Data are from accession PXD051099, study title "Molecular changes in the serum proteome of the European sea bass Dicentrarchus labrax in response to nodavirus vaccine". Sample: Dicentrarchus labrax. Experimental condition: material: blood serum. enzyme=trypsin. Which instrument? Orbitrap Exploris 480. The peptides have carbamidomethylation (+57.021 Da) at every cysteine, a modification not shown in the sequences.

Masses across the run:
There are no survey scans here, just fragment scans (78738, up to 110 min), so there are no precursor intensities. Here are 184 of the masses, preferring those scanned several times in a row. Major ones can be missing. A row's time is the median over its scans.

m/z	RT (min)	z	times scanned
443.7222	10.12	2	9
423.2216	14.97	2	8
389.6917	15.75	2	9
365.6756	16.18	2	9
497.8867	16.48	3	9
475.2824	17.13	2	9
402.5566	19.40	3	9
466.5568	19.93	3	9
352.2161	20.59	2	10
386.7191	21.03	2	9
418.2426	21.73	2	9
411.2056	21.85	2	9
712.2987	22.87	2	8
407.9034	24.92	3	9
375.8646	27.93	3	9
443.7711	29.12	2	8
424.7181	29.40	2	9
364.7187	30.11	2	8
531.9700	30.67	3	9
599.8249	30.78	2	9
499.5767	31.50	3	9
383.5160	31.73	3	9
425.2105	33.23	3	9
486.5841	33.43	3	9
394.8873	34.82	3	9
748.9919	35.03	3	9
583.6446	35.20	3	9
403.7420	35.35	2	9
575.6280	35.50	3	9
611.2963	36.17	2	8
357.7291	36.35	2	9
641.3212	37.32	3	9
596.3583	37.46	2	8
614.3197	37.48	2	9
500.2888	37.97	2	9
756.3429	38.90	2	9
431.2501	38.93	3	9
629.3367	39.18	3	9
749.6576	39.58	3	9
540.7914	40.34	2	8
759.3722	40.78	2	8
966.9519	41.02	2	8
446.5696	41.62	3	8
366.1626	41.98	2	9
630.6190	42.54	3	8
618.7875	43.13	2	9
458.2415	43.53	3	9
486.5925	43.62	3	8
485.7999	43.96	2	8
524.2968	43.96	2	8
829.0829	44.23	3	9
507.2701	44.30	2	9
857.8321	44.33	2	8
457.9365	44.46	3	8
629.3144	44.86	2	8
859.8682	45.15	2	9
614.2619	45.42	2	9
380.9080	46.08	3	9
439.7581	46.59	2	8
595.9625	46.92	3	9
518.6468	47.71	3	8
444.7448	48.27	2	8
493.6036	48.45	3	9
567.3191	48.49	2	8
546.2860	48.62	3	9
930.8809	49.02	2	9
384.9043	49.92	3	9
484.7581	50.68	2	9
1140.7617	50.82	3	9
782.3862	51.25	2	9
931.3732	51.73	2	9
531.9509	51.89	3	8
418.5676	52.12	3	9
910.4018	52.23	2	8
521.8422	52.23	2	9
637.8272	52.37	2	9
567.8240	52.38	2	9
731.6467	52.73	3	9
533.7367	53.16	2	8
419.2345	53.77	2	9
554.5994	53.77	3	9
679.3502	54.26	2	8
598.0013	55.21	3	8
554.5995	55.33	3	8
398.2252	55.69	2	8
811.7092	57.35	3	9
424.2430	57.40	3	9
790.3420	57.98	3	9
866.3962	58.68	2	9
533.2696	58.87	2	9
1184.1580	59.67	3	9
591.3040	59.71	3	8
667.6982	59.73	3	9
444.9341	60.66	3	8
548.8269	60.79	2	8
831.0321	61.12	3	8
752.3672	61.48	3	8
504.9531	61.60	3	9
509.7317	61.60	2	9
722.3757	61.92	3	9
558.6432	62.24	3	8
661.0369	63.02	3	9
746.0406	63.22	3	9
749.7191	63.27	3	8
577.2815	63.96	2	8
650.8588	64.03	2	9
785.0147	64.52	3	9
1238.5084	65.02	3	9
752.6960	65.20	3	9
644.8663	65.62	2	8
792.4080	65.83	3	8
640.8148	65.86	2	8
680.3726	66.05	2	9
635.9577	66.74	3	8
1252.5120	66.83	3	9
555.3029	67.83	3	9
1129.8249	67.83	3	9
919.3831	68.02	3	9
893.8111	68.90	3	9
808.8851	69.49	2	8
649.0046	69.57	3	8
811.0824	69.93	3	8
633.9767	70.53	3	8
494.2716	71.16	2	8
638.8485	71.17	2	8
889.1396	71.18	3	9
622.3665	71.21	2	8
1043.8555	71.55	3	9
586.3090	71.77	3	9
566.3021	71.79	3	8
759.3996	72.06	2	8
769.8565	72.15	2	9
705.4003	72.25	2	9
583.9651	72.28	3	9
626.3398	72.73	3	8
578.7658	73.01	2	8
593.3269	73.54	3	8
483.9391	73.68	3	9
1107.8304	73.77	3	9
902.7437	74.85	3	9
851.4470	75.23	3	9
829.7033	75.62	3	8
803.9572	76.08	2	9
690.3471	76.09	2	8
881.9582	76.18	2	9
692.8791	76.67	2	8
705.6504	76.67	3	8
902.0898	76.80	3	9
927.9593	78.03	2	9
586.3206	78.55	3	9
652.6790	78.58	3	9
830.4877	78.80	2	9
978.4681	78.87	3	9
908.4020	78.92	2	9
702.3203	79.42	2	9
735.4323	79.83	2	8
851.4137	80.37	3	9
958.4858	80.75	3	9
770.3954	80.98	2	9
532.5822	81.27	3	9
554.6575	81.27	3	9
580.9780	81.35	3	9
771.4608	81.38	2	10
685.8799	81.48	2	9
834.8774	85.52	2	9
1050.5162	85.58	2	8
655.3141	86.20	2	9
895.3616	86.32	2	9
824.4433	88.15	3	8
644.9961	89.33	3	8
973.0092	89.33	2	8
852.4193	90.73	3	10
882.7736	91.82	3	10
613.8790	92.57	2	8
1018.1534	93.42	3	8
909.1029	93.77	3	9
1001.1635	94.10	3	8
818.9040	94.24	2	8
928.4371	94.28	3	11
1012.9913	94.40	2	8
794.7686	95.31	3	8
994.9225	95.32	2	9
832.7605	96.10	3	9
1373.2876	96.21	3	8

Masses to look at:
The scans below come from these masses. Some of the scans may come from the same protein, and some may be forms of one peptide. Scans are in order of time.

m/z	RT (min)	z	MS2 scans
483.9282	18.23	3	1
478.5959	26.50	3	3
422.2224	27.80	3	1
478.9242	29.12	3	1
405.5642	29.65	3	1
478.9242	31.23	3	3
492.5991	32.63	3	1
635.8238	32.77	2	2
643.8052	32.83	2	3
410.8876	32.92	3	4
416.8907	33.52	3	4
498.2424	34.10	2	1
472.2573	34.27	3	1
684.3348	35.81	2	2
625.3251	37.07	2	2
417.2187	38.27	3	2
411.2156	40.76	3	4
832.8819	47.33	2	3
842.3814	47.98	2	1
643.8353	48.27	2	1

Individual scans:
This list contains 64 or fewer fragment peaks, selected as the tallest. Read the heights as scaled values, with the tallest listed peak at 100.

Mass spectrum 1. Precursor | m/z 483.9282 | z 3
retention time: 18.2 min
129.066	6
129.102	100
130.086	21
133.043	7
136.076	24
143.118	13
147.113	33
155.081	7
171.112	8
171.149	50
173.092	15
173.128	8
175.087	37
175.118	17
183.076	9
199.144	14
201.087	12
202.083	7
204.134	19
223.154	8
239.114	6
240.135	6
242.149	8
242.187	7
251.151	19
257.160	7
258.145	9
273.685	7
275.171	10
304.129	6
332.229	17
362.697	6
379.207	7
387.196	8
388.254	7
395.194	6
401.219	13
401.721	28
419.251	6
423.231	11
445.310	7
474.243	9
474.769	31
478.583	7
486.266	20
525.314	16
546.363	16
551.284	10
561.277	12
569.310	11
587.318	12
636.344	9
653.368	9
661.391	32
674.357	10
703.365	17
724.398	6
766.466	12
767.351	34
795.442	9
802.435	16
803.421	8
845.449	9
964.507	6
Peak identities: 147.113 -> y1 +K, 204.134 -> y2 +G, 332.229 -> y3 +K, 445.310 -> y4 +L, 546.363 -> y5 +T, 273.685 -> y5++, 661.391 -> y6 +D, 964.507 -> y8 +TW(ox), 387.196 -> b4, 486.266 -> b5 +V, 587.318 -> b6 +T, 395.194 -> b7++ +W(ox), 129.102 -> y1-H2O, 130.086 -> y1-NH3, 845.449 -> y7-H2O, 423.231 -> y7-H2O++, 474.243 -> y8-NH3++, 569.310 -> b6-H2O, 240.135 -> internal-GVT-H2O, 258.145 -> internal-GVT
Rank 1: KNSGVTW(ox)DTLKGK, probability 90%
Source protein: Serotransferrin (A0A8C4EEN9)

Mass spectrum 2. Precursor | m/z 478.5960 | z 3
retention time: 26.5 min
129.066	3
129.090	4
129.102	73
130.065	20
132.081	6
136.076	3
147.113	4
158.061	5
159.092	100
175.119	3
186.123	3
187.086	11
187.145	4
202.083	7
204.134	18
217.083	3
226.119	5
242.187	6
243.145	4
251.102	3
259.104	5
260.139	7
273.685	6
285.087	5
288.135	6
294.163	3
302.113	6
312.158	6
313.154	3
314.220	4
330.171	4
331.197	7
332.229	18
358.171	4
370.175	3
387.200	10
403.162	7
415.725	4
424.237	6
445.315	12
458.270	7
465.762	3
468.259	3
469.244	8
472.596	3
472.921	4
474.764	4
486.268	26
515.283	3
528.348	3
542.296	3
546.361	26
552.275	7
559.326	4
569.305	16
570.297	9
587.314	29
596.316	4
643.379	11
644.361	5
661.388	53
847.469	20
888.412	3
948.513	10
Against scan 1, the neutral mass is about 16.00 Da lighter. Shared peaks include that scan's b6, y1, y2, y3, y4, y5, y5++ and y6. Moved by the same mass: that scan's y8 to 948.513.
Peak identities: 147.113 -> y1 +K, 204.134 -> y2 +G, 332.229 -> y3 +K, 445.315 -> y4 +L, 546.361 -> y5 +T, 273.685 -> y5++, 661.388 -> y6 +D, 331.197 -> y6++, 847.469 -> y7 +W, 424.237 -> y7++, 948.513 -> y8 +T, 474.764 -> y8++, 596.316 -> y11++ +SGV, 243.145 -> b2 +KN, 330.171 -> b3 +S, 387.200 -> b4 +G, 486.268 -> b5 +V, 587.314 -> b6 +T, 294.163 -> b6++, 888.412 -> b8 +WD, 129.102 -> y1-H2O, 186.123 -> y2-H2O, 314.220 -> y3-H2O, 528.348 -> y5-H2O, 643.379 -> y6-H2O, 644.361 -> y6-NH3, 415.725 -> y7-NH3++, 465.762 -> y8-H2O++, 515.283 -> y9-H2O++, 226.119 -> b2-NH3, 313.154 -> b3-NH3, 370.175 -> b4-NH3, 468.259 -> b5-H2O, 469.244 -> b5-NH3, 569.305 -> b6-H2O, 570.297 -> b6-NH3, 458.270 -> a5, 472.596 -> parent-H2O+++, 472.921 -> parent-NH3+++, 202.083 -> internal-NS, 217.083 -> internal-DT, 242.187 -> internal-LK, 259.104 -> internal-NSG, 260.139 -> internal-TW-CO, 288.135 -> internal-TW, 302.113 -> internal-WD, 358.171 -> internal-NSGV, 403.162 -> internal-TWD, 159.092 -> imm(W)
Rank 1: KNSGVTWDTLKGK, probability 99%
Source protein: Serotransferrin (A0A8C4EEN9)

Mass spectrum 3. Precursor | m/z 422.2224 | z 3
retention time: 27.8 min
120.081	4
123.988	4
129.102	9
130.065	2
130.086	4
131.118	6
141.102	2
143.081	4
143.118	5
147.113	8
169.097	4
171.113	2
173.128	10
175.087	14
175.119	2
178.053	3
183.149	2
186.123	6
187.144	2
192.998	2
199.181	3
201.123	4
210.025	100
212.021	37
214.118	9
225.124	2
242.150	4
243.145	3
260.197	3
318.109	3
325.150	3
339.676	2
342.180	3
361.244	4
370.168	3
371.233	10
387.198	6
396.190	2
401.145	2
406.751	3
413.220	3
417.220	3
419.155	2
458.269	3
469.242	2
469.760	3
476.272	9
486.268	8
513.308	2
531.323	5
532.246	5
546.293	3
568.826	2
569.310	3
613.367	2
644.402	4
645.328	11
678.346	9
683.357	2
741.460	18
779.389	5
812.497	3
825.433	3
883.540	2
Relative to scan 1, this peptide measures about 185.12 Da lighter. Shared peaks include scan 1's b4, b5 and y1. Shifted by that mass: that scan's y4 to 260.197 (y2 here), y5 to 361.244 (y3 here), y6 to 476.272 (y4 here), y8 to 779.389 (y6 here).
Peak identities: 147.113 -> y1 +K, 260.197 -> y2 +L, 361.244 -> y3 +T, 476.272 -> y4 +D, 678.346 -> y5 +W(ox), 339.676 -> y5++, 779.389 -> y6 +T, 243.145 -> b2 +KN, 387.198 -> b4 +SG, 486.268 -> b5 +V, 129.102 -> y1-H2O, 130.086 -> y1-NH3, 370.168 -> b4-NH3, 469.242 -> b5-NH3, 458.269 -> a5
Rank 1: KNSGVTW(ox)DTLK, probability 90%
Source protein: Serotransferrin (A0A8C4EEN9)

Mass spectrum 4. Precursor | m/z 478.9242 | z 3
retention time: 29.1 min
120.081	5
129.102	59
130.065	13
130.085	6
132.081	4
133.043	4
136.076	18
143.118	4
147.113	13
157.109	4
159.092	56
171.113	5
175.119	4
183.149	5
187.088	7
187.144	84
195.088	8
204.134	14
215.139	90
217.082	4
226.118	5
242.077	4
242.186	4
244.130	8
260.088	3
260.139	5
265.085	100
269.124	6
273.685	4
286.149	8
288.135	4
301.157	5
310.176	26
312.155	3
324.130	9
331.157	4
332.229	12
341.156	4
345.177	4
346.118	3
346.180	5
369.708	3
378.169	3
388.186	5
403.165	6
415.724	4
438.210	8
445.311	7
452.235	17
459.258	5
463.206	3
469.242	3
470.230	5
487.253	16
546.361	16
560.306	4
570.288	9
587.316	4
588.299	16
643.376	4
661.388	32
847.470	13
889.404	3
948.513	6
Compared with scan 2, this peptide measures about 0.98 Da heavier. Recurring here: scan 2's y2, y3, y4, y5, y5++, y6, y7 and y8. Moved by the same mass: scan 2's b2 to 244.130, b3 to 331.157, b4 to 388.186, b5 to 487.253, b6 to 588.299.
Peak identities: 147.113 -> y1 +K, 204.134 -> y2 +G, 332.229 -> y3 +K, 445.311 -> y4 +L, 546.361 -> y5 +T, 273.685 -> y5++, 661.388 -> y6 +D, 847.470 -> y7 +W, 948.513 -> y8 +T, 244.130 -> b2 +KN(deam), 331.157 -> b3 +S, 388.186 -> b4 +G, 487.253 -> b5 +V, 588.299 -> b6 +T, 889.404 -> b8 +WD, 129.102 -> y1-H2O, 130.085 -> y1-NH3, 643.376 -> y6-H2O, 415.724 -> y7-NH3++, 587.316 -> y11-H2O++, 226.118 -> b2-H2O, 469.242 -> b5-H2O, 470.230 -> b5-NH3, 570.288 -> b6-H2O, 459.258 -> a5, 560.306 -> a6, 242.077 -> internal-N(deam)SG-H2O, 260.088 -> internal-N(deam)SG, 345.177 -> internal-SGVT, 159.092 -> imm(W)
Rank 1: KN(deam)SGVTWDTLKGK, probability 98%
Source protein: Serotransferrin (A0A8C4EEN9)

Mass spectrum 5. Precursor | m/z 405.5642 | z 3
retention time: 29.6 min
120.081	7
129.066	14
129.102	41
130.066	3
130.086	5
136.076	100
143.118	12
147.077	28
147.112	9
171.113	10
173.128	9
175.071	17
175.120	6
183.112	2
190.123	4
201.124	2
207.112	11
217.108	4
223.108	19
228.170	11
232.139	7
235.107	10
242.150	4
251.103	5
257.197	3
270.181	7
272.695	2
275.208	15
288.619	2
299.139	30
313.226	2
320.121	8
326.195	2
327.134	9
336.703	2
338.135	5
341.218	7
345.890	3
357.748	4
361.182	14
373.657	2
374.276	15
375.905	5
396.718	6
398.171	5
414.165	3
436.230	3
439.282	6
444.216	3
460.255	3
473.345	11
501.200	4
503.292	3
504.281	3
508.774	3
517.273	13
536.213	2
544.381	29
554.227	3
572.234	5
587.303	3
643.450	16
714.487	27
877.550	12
Peak identities: 147.112 -> y1 +K, 275.208 -> y2 +K, 374.276 -> y3 +V, 473.345 -> y4 +V, 544.381 -> y5 +A, 272.695 -> y5++, 643.450 -> y6 +V, 714.487 -> y7 +A, 357.748 -> y7++, 877.550 -> y8 +Y, 439.282 -> y8++, 175.071 -> b2 +SS, 338.135 -> b3 +Y, 501.200 -> b4 +Y, 572.234 -> b5 +A, 129.102 -> y1-H2O, 130.086 -> y1-NH3, 257.197 -> y2-H2O, 320.121 -> b3-H2O, 554.227 -> b5-H2O, 147.077 -> a2, 143.118 -> internal-AV-CO, 171.113 -> internal-AV, 207.112 -> internal-YA-CO, 223.108 -> internal-SY-CO, 228.170 -> internal-VK, 235.107 -> internal-YA, 242.150 -> internal-AVA, 251.103 -> internal-SY, 270.181 -> internal-VAV, 299.139 -> internal-YY-CO, 327.134 -> internal-YY, 341.218 -> internal-AVAV, 398.171 -> internal-YYA, 414.165 -> internal-SYY, 136.076 -> imm(Y)
Rank 1: SSYYAVAVVKK, probability 99%
Source protein: Serotransferrin (A0A8C4EEN9)

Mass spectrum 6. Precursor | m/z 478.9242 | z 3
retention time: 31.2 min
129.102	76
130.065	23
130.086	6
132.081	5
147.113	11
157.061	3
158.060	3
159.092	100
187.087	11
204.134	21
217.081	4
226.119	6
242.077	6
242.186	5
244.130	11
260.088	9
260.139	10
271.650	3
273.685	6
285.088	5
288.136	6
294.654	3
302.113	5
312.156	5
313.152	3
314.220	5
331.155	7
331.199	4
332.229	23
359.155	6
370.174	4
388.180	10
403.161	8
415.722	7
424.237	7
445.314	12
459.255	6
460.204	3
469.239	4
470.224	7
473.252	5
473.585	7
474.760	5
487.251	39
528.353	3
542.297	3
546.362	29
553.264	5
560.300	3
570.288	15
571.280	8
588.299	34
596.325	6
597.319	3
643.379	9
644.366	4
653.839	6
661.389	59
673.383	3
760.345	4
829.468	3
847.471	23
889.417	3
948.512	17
The same precursor as scan 4, but 2 min later. Recurring here: scan 4's y2, y3, y4, y5, y5++, y6, y7 and y8.
Peak identities: 147.113 -> y1 +K, 204.134 -> y2 +G, 332.229 -> y3 +K, 445.314 -> y4 +L, 546.362 -> y5 +T, 273.685 -> y5++, 661.389 -> y6 +D, 331.199 -> y6++, 847.471 -> y7 +W, 424.237 -> y7++, 948.512 -> y8 +T, 474.760 -> y8++, 596.325 -> y11++ +SGV, 653.839 -> y12++ +N(deam), 244.130 -> b2 +KN(deam), 388.180 -> b4 +SG, 487.251 -> b5 +V, 588.299 -> b6 +T, 294.654 -> b6++, 889.417 -> b8 +WD, 129.102 -> y1-H2O, 130.086 -> y1-NH3, 314.220 -> y3-H2O, 528.353 -> y5-H2O, 643.379 -> y6-H2O, 644.366 -> y6-NH3, 829.468 -> y7-H2O, 415.722 -> y7-NH3++, 226.119 -> b2-H2O, 313.152 -> b3-H2O, 370.174 -> b4-H2O, 469.239 -> b5-H2O, 470.224 -> b5-NH3, 570.288 -> b6-H2O, 571.280 -> b6-NH3, 459.255 -> a5, 473.252 -> parent-NH3+++, 217.081 -> internal-DT, 242.077 -> internal-N(deam)SG-H2O, 242.186 -> internal-LK, 260.088 -> internal-N(deam)SG, 260.139 -> internal-TW-CO, 288.136 -> internal-TW, 302.113 -> internal-WD, 359.155 -> internal-N(deam)SGV, 403.161 -> internal-TWD, 159.092 -> imm(W), 473.585 -> parent-NH3+++ 13C
Rank 1: KN(deam)SGVTWDTLKGK, probability 99%
Source protein: Serotransferrin (A0A8C4EEN9)

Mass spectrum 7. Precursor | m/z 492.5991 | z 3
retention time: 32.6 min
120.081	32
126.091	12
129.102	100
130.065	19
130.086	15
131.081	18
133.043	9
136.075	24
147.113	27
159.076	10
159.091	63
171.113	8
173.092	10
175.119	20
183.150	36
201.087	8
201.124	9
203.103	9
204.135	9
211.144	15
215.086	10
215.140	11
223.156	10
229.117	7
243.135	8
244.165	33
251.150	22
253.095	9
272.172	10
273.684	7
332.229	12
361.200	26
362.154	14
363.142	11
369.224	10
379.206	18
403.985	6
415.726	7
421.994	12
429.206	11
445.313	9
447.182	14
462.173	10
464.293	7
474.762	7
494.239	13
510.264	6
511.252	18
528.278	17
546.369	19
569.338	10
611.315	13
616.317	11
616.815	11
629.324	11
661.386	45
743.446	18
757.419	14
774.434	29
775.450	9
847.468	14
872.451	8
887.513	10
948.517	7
Against scan 2, this peptide measures about 42.01 Da heavier. Shared peaks include that scan's y2, y3, y4, y5++, y6, y7, y8 and y8++. Moved by the same mass: scan 2's b4 to 429.206, b5 to 528.278, b6 to 629.324.
Peak identities: 147.113 -> y1 +K, 204.135 -> y2 +G, 332.229 -> y3 +K, 445.313 -> y4 +L, 223.156 -> y4++, 273.684 -> y5++ +T, 661.386 -> y6 +D, 847.468 -> y7 +W, 948.517 -> y8 +T, 474.762 -> y8++, 171.113 -> b1 +(ac)-K, 429.206 -> b4 +NSG, 528.278 -> b5 +V, 629.324 -> b6 +T, 129.102 -> y1-H2O, 130.086 -> y1-NH3, 415.726 -> y7-NH3++, 510.264 -> b5-H2O, 511.252 -> b5-NH3, 611.315 -> b6-H2O, 159.091 -> imm(W)
Rank 1: (ac)-KNSGVTWDTLKGK, probability 90%
Source protein: Serotransferrin (A0A8C4EEN9)

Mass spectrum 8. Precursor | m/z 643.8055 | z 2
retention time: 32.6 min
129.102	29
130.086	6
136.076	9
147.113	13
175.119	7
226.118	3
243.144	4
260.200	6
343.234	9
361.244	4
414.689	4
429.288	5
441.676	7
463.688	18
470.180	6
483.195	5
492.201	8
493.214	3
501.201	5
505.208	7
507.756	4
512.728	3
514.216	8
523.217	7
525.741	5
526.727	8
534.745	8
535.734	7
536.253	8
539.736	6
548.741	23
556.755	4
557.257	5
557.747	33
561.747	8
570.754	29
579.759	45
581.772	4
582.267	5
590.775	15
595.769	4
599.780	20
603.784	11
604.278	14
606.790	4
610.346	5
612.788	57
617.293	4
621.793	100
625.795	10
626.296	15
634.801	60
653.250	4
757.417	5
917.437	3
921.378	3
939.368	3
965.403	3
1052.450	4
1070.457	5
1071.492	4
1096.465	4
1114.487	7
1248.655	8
Compared with scan 3, this peptide measures about 21.95 Da heavier. The peaks in common include that scan's b2, y1, y2 and y3.
Peak identities: 147.113 -> y1 +K, 260.200 -> y2 +L, 361.244 -> y3 +T, 514.216 -> y4 +D(ca), 579.759 -> y10++, 243.144 -> b2 +KN, 463.688 -> b8++, 570.754 -> b10++ +TL, 129.102 -> y1-H2O, 130.086 -> y1-NH3, 343.234 -> y3-H2O, 226.118 -> b2-NH3, 505.208 -> b9-H2O++, 561.747 -> b10-H2O++, 634.801 -> parent-H2O++
Rank 1: KNSGVTWDTLK and a calcium ion in place of two protons (+37.947 Da), position not fixed by the fragments, probability 90%
Source protein: Serotransferrin (A0A8C4EEN9)

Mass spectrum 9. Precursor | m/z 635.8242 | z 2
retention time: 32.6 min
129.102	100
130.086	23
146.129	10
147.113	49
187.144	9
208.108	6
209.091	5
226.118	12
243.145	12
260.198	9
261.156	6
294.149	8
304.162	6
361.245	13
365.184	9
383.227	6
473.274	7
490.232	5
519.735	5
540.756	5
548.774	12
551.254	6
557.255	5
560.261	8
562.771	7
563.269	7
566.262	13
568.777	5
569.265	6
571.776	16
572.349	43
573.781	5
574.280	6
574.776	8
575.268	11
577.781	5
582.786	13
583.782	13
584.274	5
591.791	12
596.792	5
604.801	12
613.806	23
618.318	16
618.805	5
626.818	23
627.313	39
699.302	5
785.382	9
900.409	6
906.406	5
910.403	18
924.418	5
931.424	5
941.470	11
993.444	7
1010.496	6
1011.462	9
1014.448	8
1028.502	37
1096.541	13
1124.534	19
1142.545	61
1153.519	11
Compared with scan 3, this peptide measures about 5.99 Da heavier. Recurring here: that scan's b2, y1, y2 and y3. Shifted by that mass: scan 3's y6 to 785.382.
Peak identities: 147.113 -> y1 +K, 260.198 -> y2 +L, 361.245 -> y3 +T, 785.382 -> y6 +TWD(na), 941.470 -> y8 +GV, 1028.502 -> y9 +S, 1142.545 -> y10 +N, 571.776 -> y10++, 243.145 -> b2 +KN, 910.403 -> b8, 1124.534 -> b10 +TL, 562.771 -> b10++, 129.102 -> y1-H2O, 130.086 -> y1-NH3, 1010.496 -> y9-H2O, 226.118 -> b2-NH3, 993.444 -> b9-H2O, 1096.541 -> a10, 626.818 -> parent-H2O++, 627.313 -> parent-NH3++, 563.269 -> b10++ 13C
Rank 1: KNSGVTWDTLK, carrying a sodium ion in place of a proton (+21.982 Da) at an undetermined site, probability 90%
Source protein: Serotransferrin (A0A8C4EEN9)

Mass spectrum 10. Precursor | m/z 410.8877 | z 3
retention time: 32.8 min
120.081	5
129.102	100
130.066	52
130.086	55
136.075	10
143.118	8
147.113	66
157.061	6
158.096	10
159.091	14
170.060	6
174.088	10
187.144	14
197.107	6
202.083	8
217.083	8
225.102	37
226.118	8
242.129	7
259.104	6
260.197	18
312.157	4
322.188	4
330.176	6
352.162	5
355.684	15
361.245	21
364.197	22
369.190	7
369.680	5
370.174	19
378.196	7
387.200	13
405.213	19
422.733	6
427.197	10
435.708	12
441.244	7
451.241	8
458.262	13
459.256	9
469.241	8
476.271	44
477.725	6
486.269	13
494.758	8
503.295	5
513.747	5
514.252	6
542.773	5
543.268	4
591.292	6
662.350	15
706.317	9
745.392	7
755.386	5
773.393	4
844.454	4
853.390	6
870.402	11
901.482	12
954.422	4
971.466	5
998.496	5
Relative to scan 3, the neutral mass is about 34.00 Da lighter. Recurring here: that scan's b4, b5, y1, y2, y3 and y4. Shifted by that mass: scan 3's y6 to 745.392.
Peak identities: 147.113 -> y1 +K, 260.197 -> y2 +L, 361.245 -> y3 +T, 476.271 -> y4 +D, 662.350 -> y5 +W, 745.392 -> y6 +T(-h2o), 844.454 -> y7 +V, 422.733 -> y7++, 901.482 -> y8 +G, 451.241 -> y8++, 494.758 -> y9++ +S, 330.176 -> b3 +KNS, 387.200 -> b4 +G, 486.269 -> b5 +V, 755.386 -> b7 +T(-h2o)W, 378.196 -> b7++, 870.402 -> b8 +D, 435.708 -> b8++, 971.466 -> b9 +T, 542.773 -> b10++ +L, 129.102 -> y1-H2O, 130.086 -> y1-NH3, 458.262 -> y4-H2O, 364.197 -> y6-H2O++, 543.268 -> y10-NH3++, 226.118 -> b2-NH3, 369.190 -> b4-H2O, 370.174 -> b4-NH3, 469.241 -> b5-NH3, 369.680 -> b7-NH3++, 853.390 -> b8-NH3, 427.197 -> b8-NH3++, 954.422 -> b9-NH3, 477.725 -> b9-NH3++, 405.213 -> parent-NH3+++, 174.088 -> internal-NS-CO, 202.083 -> internal-NS, 217.083 -> internal-DT, 259.104 -> internal-NSG, 159.091 -> imm(W)
Rank 1: KNSGVT(-h2o)WDTLK, probability 90%
Source protein: Serotransferrin (A0A8C4EEN9)

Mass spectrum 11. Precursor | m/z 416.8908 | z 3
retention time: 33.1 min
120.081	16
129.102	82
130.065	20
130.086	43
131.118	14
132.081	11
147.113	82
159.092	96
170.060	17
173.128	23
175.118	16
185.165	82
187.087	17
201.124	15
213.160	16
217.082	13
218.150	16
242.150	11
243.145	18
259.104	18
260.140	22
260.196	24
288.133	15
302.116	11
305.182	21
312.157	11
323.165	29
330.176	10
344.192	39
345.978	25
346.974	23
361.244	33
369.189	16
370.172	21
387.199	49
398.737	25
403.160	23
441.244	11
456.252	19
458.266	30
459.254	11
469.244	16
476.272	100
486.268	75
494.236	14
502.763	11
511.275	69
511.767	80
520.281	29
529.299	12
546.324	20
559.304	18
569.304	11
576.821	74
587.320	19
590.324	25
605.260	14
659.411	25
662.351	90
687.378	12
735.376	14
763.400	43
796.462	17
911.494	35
Against scan 3, the neutral mass is about 15.99 Da lighter. Recurring here: that scan's b2, b4, b5, y1, y2, y3 and y4. Moved by the same mass: that scan's y5 to 662.351, y6 to 763.400.
Peak identities: 147.113 -> y1 +K, 260.196 -> y2 +L, 361.244 -> y3 +T, 476.272 -> y4 +D, 662.351 -> y5 +W, 763.400 -> y6 +T, 243.145 -> b2 +KN, 330.176 -> b3 +S, 387.199 -> b4 +G, 486.268 -> b5 +V, 587.320 -> b6 +T, 129.102 -> y1-H2O, 130.086 -> y1-NH3, 458.266 -> y4-H2O, 323.165 -> y5-NH3++, 369.189 -> b4-H2O, 370.172 -> b4-NH3, 469.244 -> b5-NH3, 569.304 -> b6-H2O, 173.128 -> internal-VT-CO, 201.124 -> internal-VT, 217.082 -> internal-DT, 259.104 -> internal-NSG, 260.140 -> internal-TW-CO, 288.133 -> internal-TW, 302.116 -> internal-WD, 403.160 -> internal-TWD, 159.092 -> imm(W)
Rank 1: KNSGVTWDTLK, probability 99%
Source protein: Serotransferrin (A0A8C4EEN9)

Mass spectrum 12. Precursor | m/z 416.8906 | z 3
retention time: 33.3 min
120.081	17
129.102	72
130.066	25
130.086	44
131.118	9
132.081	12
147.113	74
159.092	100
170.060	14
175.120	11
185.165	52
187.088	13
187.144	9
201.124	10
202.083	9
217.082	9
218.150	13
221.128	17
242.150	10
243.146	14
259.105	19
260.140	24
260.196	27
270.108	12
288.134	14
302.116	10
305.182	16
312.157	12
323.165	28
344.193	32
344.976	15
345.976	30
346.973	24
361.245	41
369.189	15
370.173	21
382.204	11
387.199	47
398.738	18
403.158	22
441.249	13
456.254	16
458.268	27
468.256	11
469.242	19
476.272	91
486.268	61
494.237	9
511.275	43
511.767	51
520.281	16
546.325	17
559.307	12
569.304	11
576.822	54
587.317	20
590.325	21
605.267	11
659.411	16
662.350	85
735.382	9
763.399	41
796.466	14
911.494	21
The same precursor as scan 11 and at about the same time. Recurring here: scan 11's b5, b6, y1, y2, y3, y4, y5 and y6.
Peak identities: 147.113 -> y1 +K, 260.196 -> y2 +L, 361.245 -> y3 +T, 476.272 -> y4 +D, 662.350 -> y5 +W, 763.399 -> y6 +T, 382.204 -> y6++, 243.146 -> b2 +KN, 387.199 -> b4 +SG, 486.268 -> b5 +V, 587.317 -> b6 +T, 129.102 -> y1-H2O, 130.086 -> y1-NH3, 323.165 -> y5-NH3++, 369.189 -> b4-H2O, 370.173 -> b4-NH3, 468.256 -> b5-H2O, 469.242 -> b5-NH3, 569.304 -> b6-H2O, 201.124 -> internal-VT, 202.083 -> internal-NS, 217.082 -> internal-DT, 259.105 -> internal-NSG, 260.140 -> internal-TW-CO, 288.134 -> internal-TW, 302.116 -> internal-WD, 159.092 -> imm(W)
Rank 1: KNSGVTWDTLK, probability 99%
Source protein: Serotransferrin (A0A8C4EEN9)

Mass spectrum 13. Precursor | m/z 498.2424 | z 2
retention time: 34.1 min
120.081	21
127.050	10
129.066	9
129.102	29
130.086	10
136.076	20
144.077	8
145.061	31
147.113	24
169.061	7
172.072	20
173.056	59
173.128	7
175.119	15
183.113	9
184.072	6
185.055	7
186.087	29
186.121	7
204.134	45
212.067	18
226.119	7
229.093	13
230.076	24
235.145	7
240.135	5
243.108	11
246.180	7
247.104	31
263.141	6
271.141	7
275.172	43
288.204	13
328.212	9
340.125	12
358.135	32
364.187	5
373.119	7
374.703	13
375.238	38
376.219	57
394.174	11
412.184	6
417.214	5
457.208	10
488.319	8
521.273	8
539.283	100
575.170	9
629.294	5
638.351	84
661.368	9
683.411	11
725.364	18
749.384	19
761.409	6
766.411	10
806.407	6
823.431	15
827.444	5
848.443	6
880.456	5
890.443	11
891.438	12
Peak identities: 147.113 -> y1 +K, 204.134 -> y2 +G, 275.172 -> y3 +A, 376.219 -> y4 +T, 539.283 -> y5 +Y, 638.351 -> y6 +V, 766.411 -> y7 +Q, 823.431 -> y8 +G, 880.456 -> y9 +G, 173.056 -> b2 +DG, 230.076 -> b3 +G, 358.135 -> b4 +Q, 457.208 -> b5 +V, 129.102 -> y1-H2O, 130.086 -> y1-NH3, 521.273 -> y5-H2O, 749.384 -> y7-NH3, 374.703 -> y7-H2O++, 806.407 -> y8-NH3, 212.067 -> b3-H2O, 340.125 -> b4-H2O, 145.061 -> a2, 129.066 -> internal-AG, 186.087 -> internal-GQ, 235.145 -> internal-VY-CO, 243.108 -> internal-GGQ, 263.141 -> internal-VY, 364.187 -> internal-VYT, 136.076 -> imm(Y)
Rank 1: DGGQVYTAGK, probability 99%
Source protein: Serotransferrin (A0A8C4EEN9)

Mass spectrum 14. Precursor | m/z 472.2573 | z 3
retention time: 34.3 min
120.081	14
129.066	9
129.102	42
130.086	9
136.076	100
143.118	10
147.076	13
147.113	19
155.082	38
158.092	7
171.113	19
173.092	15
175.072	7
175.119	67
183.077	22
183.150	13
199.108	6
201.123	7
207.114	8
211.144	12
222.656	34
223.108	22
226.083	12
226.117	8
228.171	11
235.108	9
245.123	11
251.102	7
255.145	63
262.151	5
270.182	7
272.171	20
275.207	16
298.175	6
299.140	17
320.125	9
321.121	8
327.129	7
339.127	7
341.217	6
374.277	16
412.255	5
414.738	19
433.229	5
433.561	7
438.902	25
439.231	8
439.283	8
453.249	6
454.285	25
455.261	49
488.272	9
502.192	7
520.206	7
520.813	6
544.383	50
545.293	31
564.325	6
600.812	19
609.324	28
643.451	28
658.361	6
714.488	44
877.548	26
Against scan 5, the neutral mass is about 200.08 Da heavier. Recurring here: scan 5's y1, y2, y3, y5, y6, y7, y8 and y8++.
Peak identities: 147.113 -> y1 +K, 275.207 -> y2 +K, 374.277 -> y3 +V, 544.383 -> y5 +AV, 643.451 -> y6 +V, 714.488 -> y7 +A, 877.548 -> y8 +Y, 439.283 -> y8++, 520.813 -> y9++ +Y, 564.325 -> y10++ +S, 129.102 -> y1-H2O, 130.086 -> y1-NH3, 183.077 -> b2-H2O, 520.206 -> b5-H2O, 173.092 -> a2, 270.182 -> internal-VAV, 341.217 -> internal-AVAV, 136.076 -> imm(Y)
Rank 1: EASSYYAVAVVKK, probability 99%
Source protein: Serotransferrin (A0A8C4EEN9)

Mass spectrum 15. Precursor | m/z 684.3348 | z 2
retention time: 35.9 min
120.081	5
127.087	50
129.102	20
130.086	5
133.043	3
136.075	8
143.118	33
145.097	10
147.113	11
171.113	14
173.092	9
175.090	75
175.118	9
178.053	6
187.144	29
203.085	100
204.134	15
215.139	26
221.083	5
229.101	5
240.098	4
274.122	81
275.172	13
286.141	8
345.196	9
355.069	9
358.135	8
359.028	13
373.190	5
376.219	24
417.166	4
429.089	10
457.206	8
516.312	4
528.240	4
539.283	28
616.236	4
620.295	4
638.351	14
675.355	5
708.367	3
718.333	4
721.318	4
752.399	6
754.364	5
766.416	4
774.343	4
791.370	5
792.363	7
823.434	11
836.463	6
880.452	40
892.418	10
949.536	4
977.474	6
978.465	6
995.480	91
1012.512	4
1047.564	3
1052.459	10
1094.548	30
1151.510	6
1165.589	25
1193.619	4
Against scan 13, the neutral mass is about 372.18 Da heavier. Recurring here: scan 13's y2, y3, y4, y5, y6, y7, y8 and y9.
Peak identities: 147.113 -> y1 +K, 204.134 -> y2 +G, 275.172 -> y3 +A, 376.219 -> y4 +T, 539.283 -> y5 +Y, 638.351 -> y6 +V, 766.416 -> y7 +Q, 823.434 -> y8 +G, 880.452 -> y9 +G, 995.480 -> y10 +D, 1094.548 -> y11 +V, 1165.589 -> y12 +A, 203.085 -> b2 +AM, 274.122 -> b3 +A, 373.190 -> b4 +V, 129.102 -> y1-H2O, 130.086 -> y1-NH3, 977.474 -> y10-H2O, 175.090 -> a2, 345.196 -> a4, 143.118 -> internal-AV-CO, 145.097 -> internal-TA-CO, 171.113 -> internal-AV, 173.092 -> internal-TA, 286.141 -> internal-AVD, 358.135 -> internal-DGGQ, 136.075 -> imm(Y)
Rank 1: AMAVDGGQVYTAGK, probability 99%
Source protein: Serotransferrin (A0A8C4EEN9)

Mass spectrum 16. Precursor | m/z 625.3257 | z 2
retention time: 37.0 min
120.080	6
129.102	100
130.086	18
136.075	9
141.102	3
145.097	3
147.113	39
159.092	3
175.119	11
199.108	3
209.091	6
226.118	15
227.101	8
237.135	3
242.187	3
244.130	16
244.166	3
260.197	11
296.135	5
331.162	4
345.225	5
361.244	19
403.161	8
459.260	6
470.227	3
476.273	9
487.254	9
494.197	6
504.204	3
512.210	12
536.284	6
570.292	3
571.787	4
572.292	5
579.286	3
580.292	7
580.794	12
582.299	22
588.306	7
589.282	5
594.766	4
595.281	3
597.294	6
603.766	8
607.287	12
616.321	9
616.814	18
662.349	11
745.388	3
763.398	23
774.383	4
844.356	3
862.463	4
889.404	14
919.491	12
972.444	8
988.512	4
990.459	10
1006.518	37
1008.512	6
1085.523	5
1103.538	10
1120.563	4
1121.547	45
Relative to scan 11, the neutral mass is about 0.99 Da heavier. Shared peaks include scan 11's y1, y2, y3, y4, y5 and y6. Shifted by that mass: scan 11's b2 to 244.130, b3 to 331.162, b5 to 487.254, b6 to 588.306.
Peak identities: 147.113 -> y1 +K, 260.197 -> y2 +L, 361.244 -> y3 +T, 476.273 -> y4 +D, 662.349 -> y5 +W, 763.398 -> y6 +T, 862.463 -> y7 +V, 919.491 -> y8 +G, 1006.518 -> y9 +S, 1121.547 -> y10 +N(deam), 244.130 -> b2 +KN(deam), 331.162 -> b3 +S, 487.254 -> b5 +GV, 588.306 -> b6 +T, 774.383 -> b7 +W, 889.404 -> b8 +D, 990.459 -> b9 +T, 1103.538 -> b10 +L, 129.102 -> y1-H2O, 130.086 -> y1-NH3, 242.187 -> y2-H2O, 745.388 -> y6-H2O, 988.512 -> y9-H2O, 226.118 -> b2-H2O, 227.101 -> b2-NH3, 470.227 -> b5-NH3, 570.292 -> b6-H2O, 972.444 -> b9-H2O, 1085.523 -> b10-H2O, 459.260 -> a5, 616.321 -> parent-H2O++, 616.814 -> parent-NH3++, 403.161 -> internal-TWD, 159.092 -> imm(W)
Rank 1: KN(deam)SGVTWDTLK, probability 99%
Source protein: Serotransferrin (A0A8C4EEN9)

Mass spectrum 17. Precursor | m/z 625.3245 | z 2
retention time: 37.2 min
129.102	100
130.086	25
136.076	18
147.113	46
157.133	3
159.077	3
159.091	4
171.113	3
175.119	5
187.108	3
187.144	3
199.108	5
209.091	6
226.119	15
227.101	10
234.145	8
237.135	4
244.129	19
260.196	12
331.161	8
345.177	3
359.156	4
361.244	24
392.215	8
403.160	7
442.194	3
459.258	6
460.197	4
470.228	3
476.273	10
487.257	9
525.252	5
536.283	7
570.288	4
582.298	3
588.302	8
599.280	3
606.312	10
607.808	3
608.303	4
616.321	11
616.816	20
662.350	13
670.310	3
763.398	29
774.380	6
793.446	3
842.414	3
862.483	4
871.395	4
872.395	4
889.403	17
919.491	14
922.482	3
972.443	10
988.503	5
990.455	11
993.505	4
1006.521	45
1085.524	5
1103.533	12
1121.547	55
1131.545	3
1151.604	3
The same precursor as scan 16 and at about the same time. Recurring here: that scan's y2, y3, y4, y5, y6, y8, y9 and y10.
Peak identities: 147.113 -> y1 +K, 260.196 -> y2 +L, 361.244 -> y3 +T, 476.273 -> y4 +D, 662.350 -> y5 +W, 763.398 -> y6 +T, 919.491 -> y8 +GV, 1006.521 -> y9 +S, 1121.547 -> y10 +N(deam), 244.129 -> b2 +KN(deam), 331.161 -> b3 +S, 487.257 -> b5 +GV, 588.302 -> b6 +T, 774.380 -> b7 +W, 889.403 -> b8 +D, 990.455 -> b9 +T, 1103.533 -> b10 +L, 129.102 -> y1-H2O, 130.086 -> y1-NH3, 988.503 -> y9-H2O, 226.119 -> b2-H2O, 227.101 -> b2-NH3, 470.228 -> b5-NH3, 570.288 -> b6-H2O, 871.395 -> b8-H2O, 972.443 -> b9-H2O, 1085.524 -> b10-H2O, 459.258 -> a5, 616.321 -> parent-H2O++, 616.816 -> parent-NH3++, 345.177 -> internal-SGVT, 359.156 -> internal-N(deam)SGV, 403.160 -> internal-TWD, 159.091 -> imm(W), 872.395 -> b8-H2O 13C
Rank 1: KN(deam)SGVTWDTLK, probability 99%
Source protein: Serotransferrin (A0A8C4EEN9)

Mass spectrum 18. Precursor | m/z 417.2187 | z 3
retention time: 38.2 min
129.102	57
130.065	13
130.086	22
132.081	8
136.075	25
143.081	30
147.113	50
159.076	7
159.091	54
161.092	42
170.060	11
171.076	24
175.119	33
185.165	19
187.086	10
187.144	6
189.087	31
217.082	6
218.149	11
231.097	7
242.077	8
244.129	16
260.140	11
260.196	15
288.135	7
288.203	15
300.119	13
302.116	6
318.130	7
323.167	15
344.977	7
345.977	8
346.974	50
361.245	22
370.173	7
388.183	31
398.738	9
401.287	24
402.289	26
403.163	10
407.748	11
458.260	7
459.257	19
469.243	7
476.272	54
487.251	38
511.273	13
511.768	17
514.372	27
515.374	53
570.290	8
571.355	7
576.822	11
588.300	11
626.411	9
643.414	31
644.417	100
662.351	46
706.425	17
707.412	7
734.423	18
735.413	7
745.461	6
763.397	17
Same neutral mass as scan 17, at another charge. Recurring here: scan 17's b5, b6, y1, y2, y3, y4, y5 and y6.
Peak identities: 147.113 -> y1 +K, 260.196 -> y2 +L, 361.245 -> y3 +T, 476.272 -> y4 +D, 662.351 -> y5 +W, 763.397 -> y6 +T, 244.129 -> b2 +KN(deam), 388.183 -> b4 +SG, 487.251 -> b5 +V, 588.300 -> b6 +T, 129.102 -> y1-H2O, 130.086 -> y1-NH3, 458.260 -> y4-H2O, 323.167 -> y5-NH3++, 370.173 -> b4-H2O, 469.243 -> b5-H2O, 570.290 -> b6-H2O, 459.257 -> a5, 403.163 -> internal-TWD, 159.091 -> imm(W)
Rank 1: KN(deam)SGVTWDTLK, probability 98%
Source protein: Serotransferrin (A0A8C4EEN9)

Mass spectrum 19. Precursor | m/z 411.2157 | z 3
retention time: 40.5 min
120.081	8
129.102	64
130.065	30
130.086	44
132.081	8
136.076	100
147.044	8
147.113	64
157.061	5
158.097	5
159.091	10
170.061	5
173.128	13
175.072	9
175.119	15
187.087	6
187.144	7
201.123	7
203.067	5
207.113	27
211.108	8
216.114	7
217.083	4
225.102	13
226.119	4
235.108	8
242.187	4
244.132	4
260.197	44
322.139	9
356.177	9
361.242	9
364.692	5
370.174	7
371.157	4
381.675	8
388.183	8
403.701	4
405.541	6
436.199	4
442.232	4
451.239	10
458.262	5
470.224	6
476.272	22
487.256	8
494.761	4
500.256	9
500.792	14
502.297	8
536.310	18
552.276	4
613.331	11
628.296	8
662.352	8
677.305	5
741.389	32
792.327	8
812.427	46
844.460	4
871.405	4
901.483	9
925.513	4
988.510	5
Compared with scan 12, the neutral mass is about 17.02 Da lighter. The peaks in common include scan 12's y1, y2, y3, y4 and y5. Moved by the same mass: scan 12's b2 to 226.119, b4 to 370.174.
Peak identities: 147.113 -> y1 +K, 260.197 -> y2 +L, 361.242 -> y3 +T, 476.272 -> y4 +D, 662.352 -> y5 +W, 552.276 -> y10++, 226.119 -> b2 +KN(-nh3), 370.174 -> b4 +SG, 871.405 -> b8, 436.199 -> b8++, 129.102 -> y1-H2O, 130.086 -> y1-NH3, 242.187 -> y2-H2O, 458.262 -> y4-H2O, 844.460 -> y7-H2O, 901.483 -> y8-H2O, 451.239 -> y8-H2O++, 988.510 -> y9-H2O, 494.761 -> y9-H2O++, 405.541 -> parent-NH3+++, 159.091 -> imm(W)
Rank 1: KN(-nh3)SGVTWDTLK, probability 70%
Source protein: Serotransferrin (A0A8C4EEN9), if the peptide is right

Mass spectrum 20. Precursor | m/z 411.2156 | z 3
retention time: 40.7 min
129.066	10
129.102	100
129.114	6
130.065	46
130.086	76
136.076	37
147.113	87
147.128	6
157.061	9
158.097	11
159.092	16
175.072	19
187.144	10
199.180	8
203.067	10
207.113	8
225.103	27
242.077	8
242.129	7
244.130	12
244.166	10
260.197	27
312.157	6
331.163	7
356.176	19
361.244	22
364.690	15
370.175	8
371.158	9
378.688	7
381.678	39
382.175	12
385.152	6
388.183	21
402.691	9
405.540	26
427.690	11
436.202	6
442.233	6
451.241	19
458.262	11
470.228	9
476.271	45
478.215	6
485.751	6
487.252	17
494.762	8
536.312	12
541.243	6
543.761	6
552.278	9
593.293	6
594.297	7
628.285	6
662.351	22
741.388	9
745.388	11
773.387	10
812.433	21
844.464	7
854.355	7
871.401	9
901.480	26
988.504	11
Relative to scan 12, the neutral mass is about 17.03 Da lighter. Recurring here: scan 12's y1, y2, y3, y4 and y5. Shifted by that mass: that scan's b4 to 370.175.
Peak identities: 147.113 -> y1 +K, 260.197 -> y2 +L, 361.244 -> y3 +T, 476.271 -> y4 +D, 662.351 -> y5 +W, 552.278 -> y10++, 370.175 -> b4, 378.688 -> b7++ +VTW, 871.401 -> b8 +D, 436.202 -> b8++, 129.102 -> y1-H2O, 130.086 -> y1-NH3, 458.262 -> y4-H2O, 745.388 -> y6-H2O, 844.464 -> y7-H2O, 901.480 -> y8-H2O, 451.241 -> y8-H2O++, 988.504 -> y9-H2O, 494.762 -> y9-H2O++, 543.761 -> y10-NH3++, 427.690 -> b8-NH3++, 478.215 -> b9-NH3++, 405.540 -> parent-NH3+++, 242.077 -> internal-N(-nh3)SG, 244.130 -> internal-SGV, 159.092 -> imm(W)
Rank 1: KN(-nh3)SGVTWDTLK, probability 65%
Source protein: Serotransferrin (A0A8C4EEN9), if the peptide is right

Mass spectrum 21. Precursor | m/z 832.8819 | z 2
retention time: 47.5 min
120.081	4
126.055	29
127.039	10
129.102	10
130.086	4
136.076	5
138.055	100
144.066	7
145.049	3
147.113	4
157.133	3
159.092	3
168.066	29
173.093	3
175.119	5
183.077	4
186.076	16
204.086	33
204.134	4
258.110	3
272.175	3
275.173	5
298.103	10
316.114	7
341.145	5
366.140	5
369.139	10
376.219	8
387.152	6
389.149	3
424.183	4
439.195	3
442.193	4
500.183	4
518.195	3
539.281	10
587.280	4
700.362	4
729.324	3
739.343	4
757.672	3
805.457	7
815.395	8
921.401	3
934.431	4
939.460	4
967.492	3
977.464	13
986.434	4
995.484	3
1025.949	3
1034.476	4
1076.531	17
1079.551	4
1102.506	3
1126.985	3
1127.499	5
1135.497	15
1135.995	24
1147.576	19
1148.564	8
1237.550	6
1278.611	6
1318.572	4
Compared with scan 15, the neutral mass is about 297.09 Da heavier. Shared peaks include scan 15's y1, y2, y3, y4 and y5.
Peak identities: 147.113 -> y1 +K, 204.134 -> y2 +G, 275.173 -> y3 +A, 376.219 -> y4 +T, 539.281 -> y5 +Y, 977.464 -> y10, 1076.531 -> y11 +V, 1147.576 -> y12 +A, 1278.611 -> y13 +M, 316.114 -> b3 +EAD, 387.152 -> b4 +A, 518.195 -> b5 +M, 129.102 -> y1-H2O, 130.086 -> y1-NH3, 183.077 -> b2-H2O, 298.103 -> b3-H2O, 369.139 -> b4-H2O, 500.183 -> b5-H2O, 173.093 -> a2, 258.110 -> internal-ADA, 389.149 -> internal-ADAM, 136.076 -> imm(Y)
Rank 1: EADAMAVD(-h2o)GGQVYTAGK, probability 80%
Source protein: Serotransferrin (A0A8C4EEN9), if the peptide is right

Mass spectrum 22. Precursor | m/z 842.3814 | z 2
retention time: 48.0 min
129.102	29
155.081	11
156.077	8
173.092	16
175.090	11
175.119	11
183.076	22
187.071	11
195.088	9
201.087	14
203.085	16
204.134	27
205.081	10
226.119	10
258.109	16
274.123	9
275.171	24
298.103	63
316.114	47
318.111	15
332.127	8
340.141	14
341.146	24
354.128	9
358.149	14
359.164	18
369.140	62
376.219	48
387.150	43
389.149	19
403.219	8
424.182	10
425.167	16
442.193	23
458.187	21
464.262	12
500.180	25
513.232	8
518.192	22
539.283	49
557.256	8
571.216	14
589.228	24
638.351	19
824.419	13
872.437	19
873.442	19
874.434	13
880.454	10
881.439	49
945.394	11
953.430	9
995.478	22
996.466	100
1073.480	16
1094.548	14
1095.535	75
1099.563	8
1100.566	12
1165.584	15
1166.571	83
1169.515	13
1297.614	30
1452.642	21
Compared with scan 15, the neutral mass is about 316.09 Da heavier. The peaks in common include that scan's y2, y3, y4, y5 and y6.
Peak identities: 204.134 -> y2 +GK, 275.171 -> y3 +A, 376.219 -> y4 +T, 539.283 -> y5 +Y, 638.351 -> y6 +V, 824.419 -> y8 +GQ(deam), 881.439 -> y9 +G, 996.466 -> y10 +D, 1095.535 -> y11 +V, 1166.571 -> y12 +A, 1297.614 -> y13 +M, 201.087 -> b2 +EA, 316.114 -> b3 +D, 387.150 -> b4 +A, 518.192 -> b5 +M, 589.228 -> b6 +A, 129.102 -> y1-H2O, 183.076 -> b2-H2O, 298.103 -> b3-H2O, 369.140 -> b4-H2O, 500.180 -> b5-H2O, 571.216 -> b6-H2O, 173.092 -> a2, 175.090 -> internal-AM-CO, 187.071 -> internal-AD, 203.085 -> internal-AM, 258.109 -> internal-ADA, 274.123 -> internal-AMA, 318.111 -> internal-DAM, 389.149 -> internal-ADAM
Rank 1: EADAMAVDGGQ(deam)VYTAGK, probability 95%
Source protein: Serotransferrin (A0A8C4EEN9)

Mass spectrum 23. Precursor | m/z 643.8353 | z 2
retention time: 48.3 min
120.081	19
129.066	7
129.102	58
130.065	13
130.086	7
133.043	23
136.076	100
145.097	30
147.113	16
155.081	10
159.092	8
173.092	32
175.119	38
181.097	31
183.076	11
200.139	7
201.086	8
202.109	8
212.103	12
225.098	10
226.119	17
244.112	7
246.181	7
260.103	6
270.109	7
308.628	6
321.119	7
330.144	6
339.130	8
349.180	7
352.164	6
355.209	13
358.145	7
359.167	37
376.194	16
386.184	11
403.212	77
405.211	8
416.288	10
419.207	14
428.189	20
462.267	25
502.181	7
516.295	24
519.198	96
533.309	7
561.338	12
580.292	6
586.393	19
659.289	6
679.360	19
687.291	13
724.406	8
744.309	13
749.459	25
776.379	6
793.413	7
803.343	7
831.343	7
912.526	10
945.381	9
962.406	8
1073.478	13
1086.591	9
Compared with scan 14, the neutral mass is about 128.09 Da lighter. The peaks in common include scan 14's y1. Shifted by that mass: that scan's y3 to 246.181 (y2 here), y5 to 416.288 (y4 here), y7 to 586.393 (y6 here), y8 to 749.459 (y7 here).
Peak identities: 147.113 -> y1 +K, 246.181 -> y2 +V, 416.288 -> y4 +AV, 586.393 -> y6 +AV, 749.459 -> y7 +Y, 912.526 -> y8 +Y, 1086.591 -> y10 +SS, 201.086 -> b2 +EA, 129.102 -> y1-H2O, 130.086 -> y1-NH3, 183.076 -> b2-H2O, 270.109 -> b3-H2O, 173.092 -> a2, 405.211 -> internal-YAVA, 136.076 -> imm(Y)
Rank 1: EASSYYAVAVVK, probability 95%
Source protein: Serotransferrin (A0A8C4EEN9)

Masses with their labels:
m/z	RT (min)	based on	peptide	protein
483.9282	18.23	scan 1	KNSGVTW(ox)DTLKGK	Serotransferrin (A0A8C4EEN9)
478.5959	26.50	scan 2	KNSGVTWDTLKGK	Serotransferrin (A0A8C4EEN9)
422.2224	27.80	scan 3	KNSGVTW(ox)DTLK	Serotransferrin (A0A8C4EEN9)
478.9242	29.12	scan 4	KN(deam)SGVTWDTLKGK	Serotransferrin (A0A8C4EEN9)
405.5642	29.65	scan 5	SSYYAVAVVKK	Serotransferrin (A0A8C4EEN9)
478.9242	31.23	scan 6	KN(deam)SGVTWDTLKGK	Serotransferrin (A0A8C4EEN9)
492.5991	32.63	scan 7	(ac)-KNSGVTWDTLKGK	Serotransferrin (A0A8C4EEN9)
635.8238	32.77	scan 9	KNSGVTWDTLK with a sodium ion in place of a proton (+21.982 Da); the site is not settled	Serotransferrin (A0A8C4EEN9)
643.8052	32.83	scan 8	KNSGVTWDTLK and a calcium ion in place of two protons (+37.947 Da), position not fixed by the fragments	Serotransferrin (A0A8C4EEN9)
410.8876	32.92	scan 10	KNSGVT(-h2o)WDTLK	Serotransferrin (A0A8C4EEN9)
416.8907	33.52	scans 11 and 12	KNSGVTWDTLK	Serotransferrin (A0A8C4EEN9)
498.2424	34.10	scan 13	DGGQVYTAGK	Serotransferrin (A0A8C4EEN9)
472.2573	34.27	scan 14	EASSYYAVAVVKK	Serotransferrin (A0A8C4EEN9)
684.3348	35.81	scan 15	AMAVDGGQVYTAGK	Serotransferrin (A0A8C4EEN9)
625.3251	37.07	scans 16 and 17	KN(deam)SGVTWDTLK	Serotransferrin (A0A8C4EEN9)
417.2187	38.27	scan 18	KN(deam)SGVTWDTLK	Serotransferrin (A0A8C4EEN9)
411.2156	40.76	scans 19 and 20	KN(-nh3)SGVTWDTLK (uncertain)	Serotransferrin (A0A8C4EEN9), if the peptide is right
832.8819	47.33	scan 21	EADAMAVD(-h2o)GGQVYTAGK (uncertain)	Serotransferrin (A0A8C4EEN9), if the peptide is right
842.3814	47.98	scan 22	EADAMAVDGGQ(deam)VYTAGK	Serotransferrin (A0A8C4EEN9)
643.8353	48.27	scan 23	EASSYYAVAVVK	Serotransferrin (A0A8C4EEN9)

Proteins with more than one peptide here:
- Scans 1, 2, 3, 4, 5, 6, 7, 8, 9, 10, 11, 12, 13, 14, 15, 16, 17, 18, 22 and 23: 8 peptides of Serotransferrin (A0A8C4EEN9). These scans cover residues 388-404 and 419-443 of its 685 residues. Scans 19, 20 and 21 may belong here too.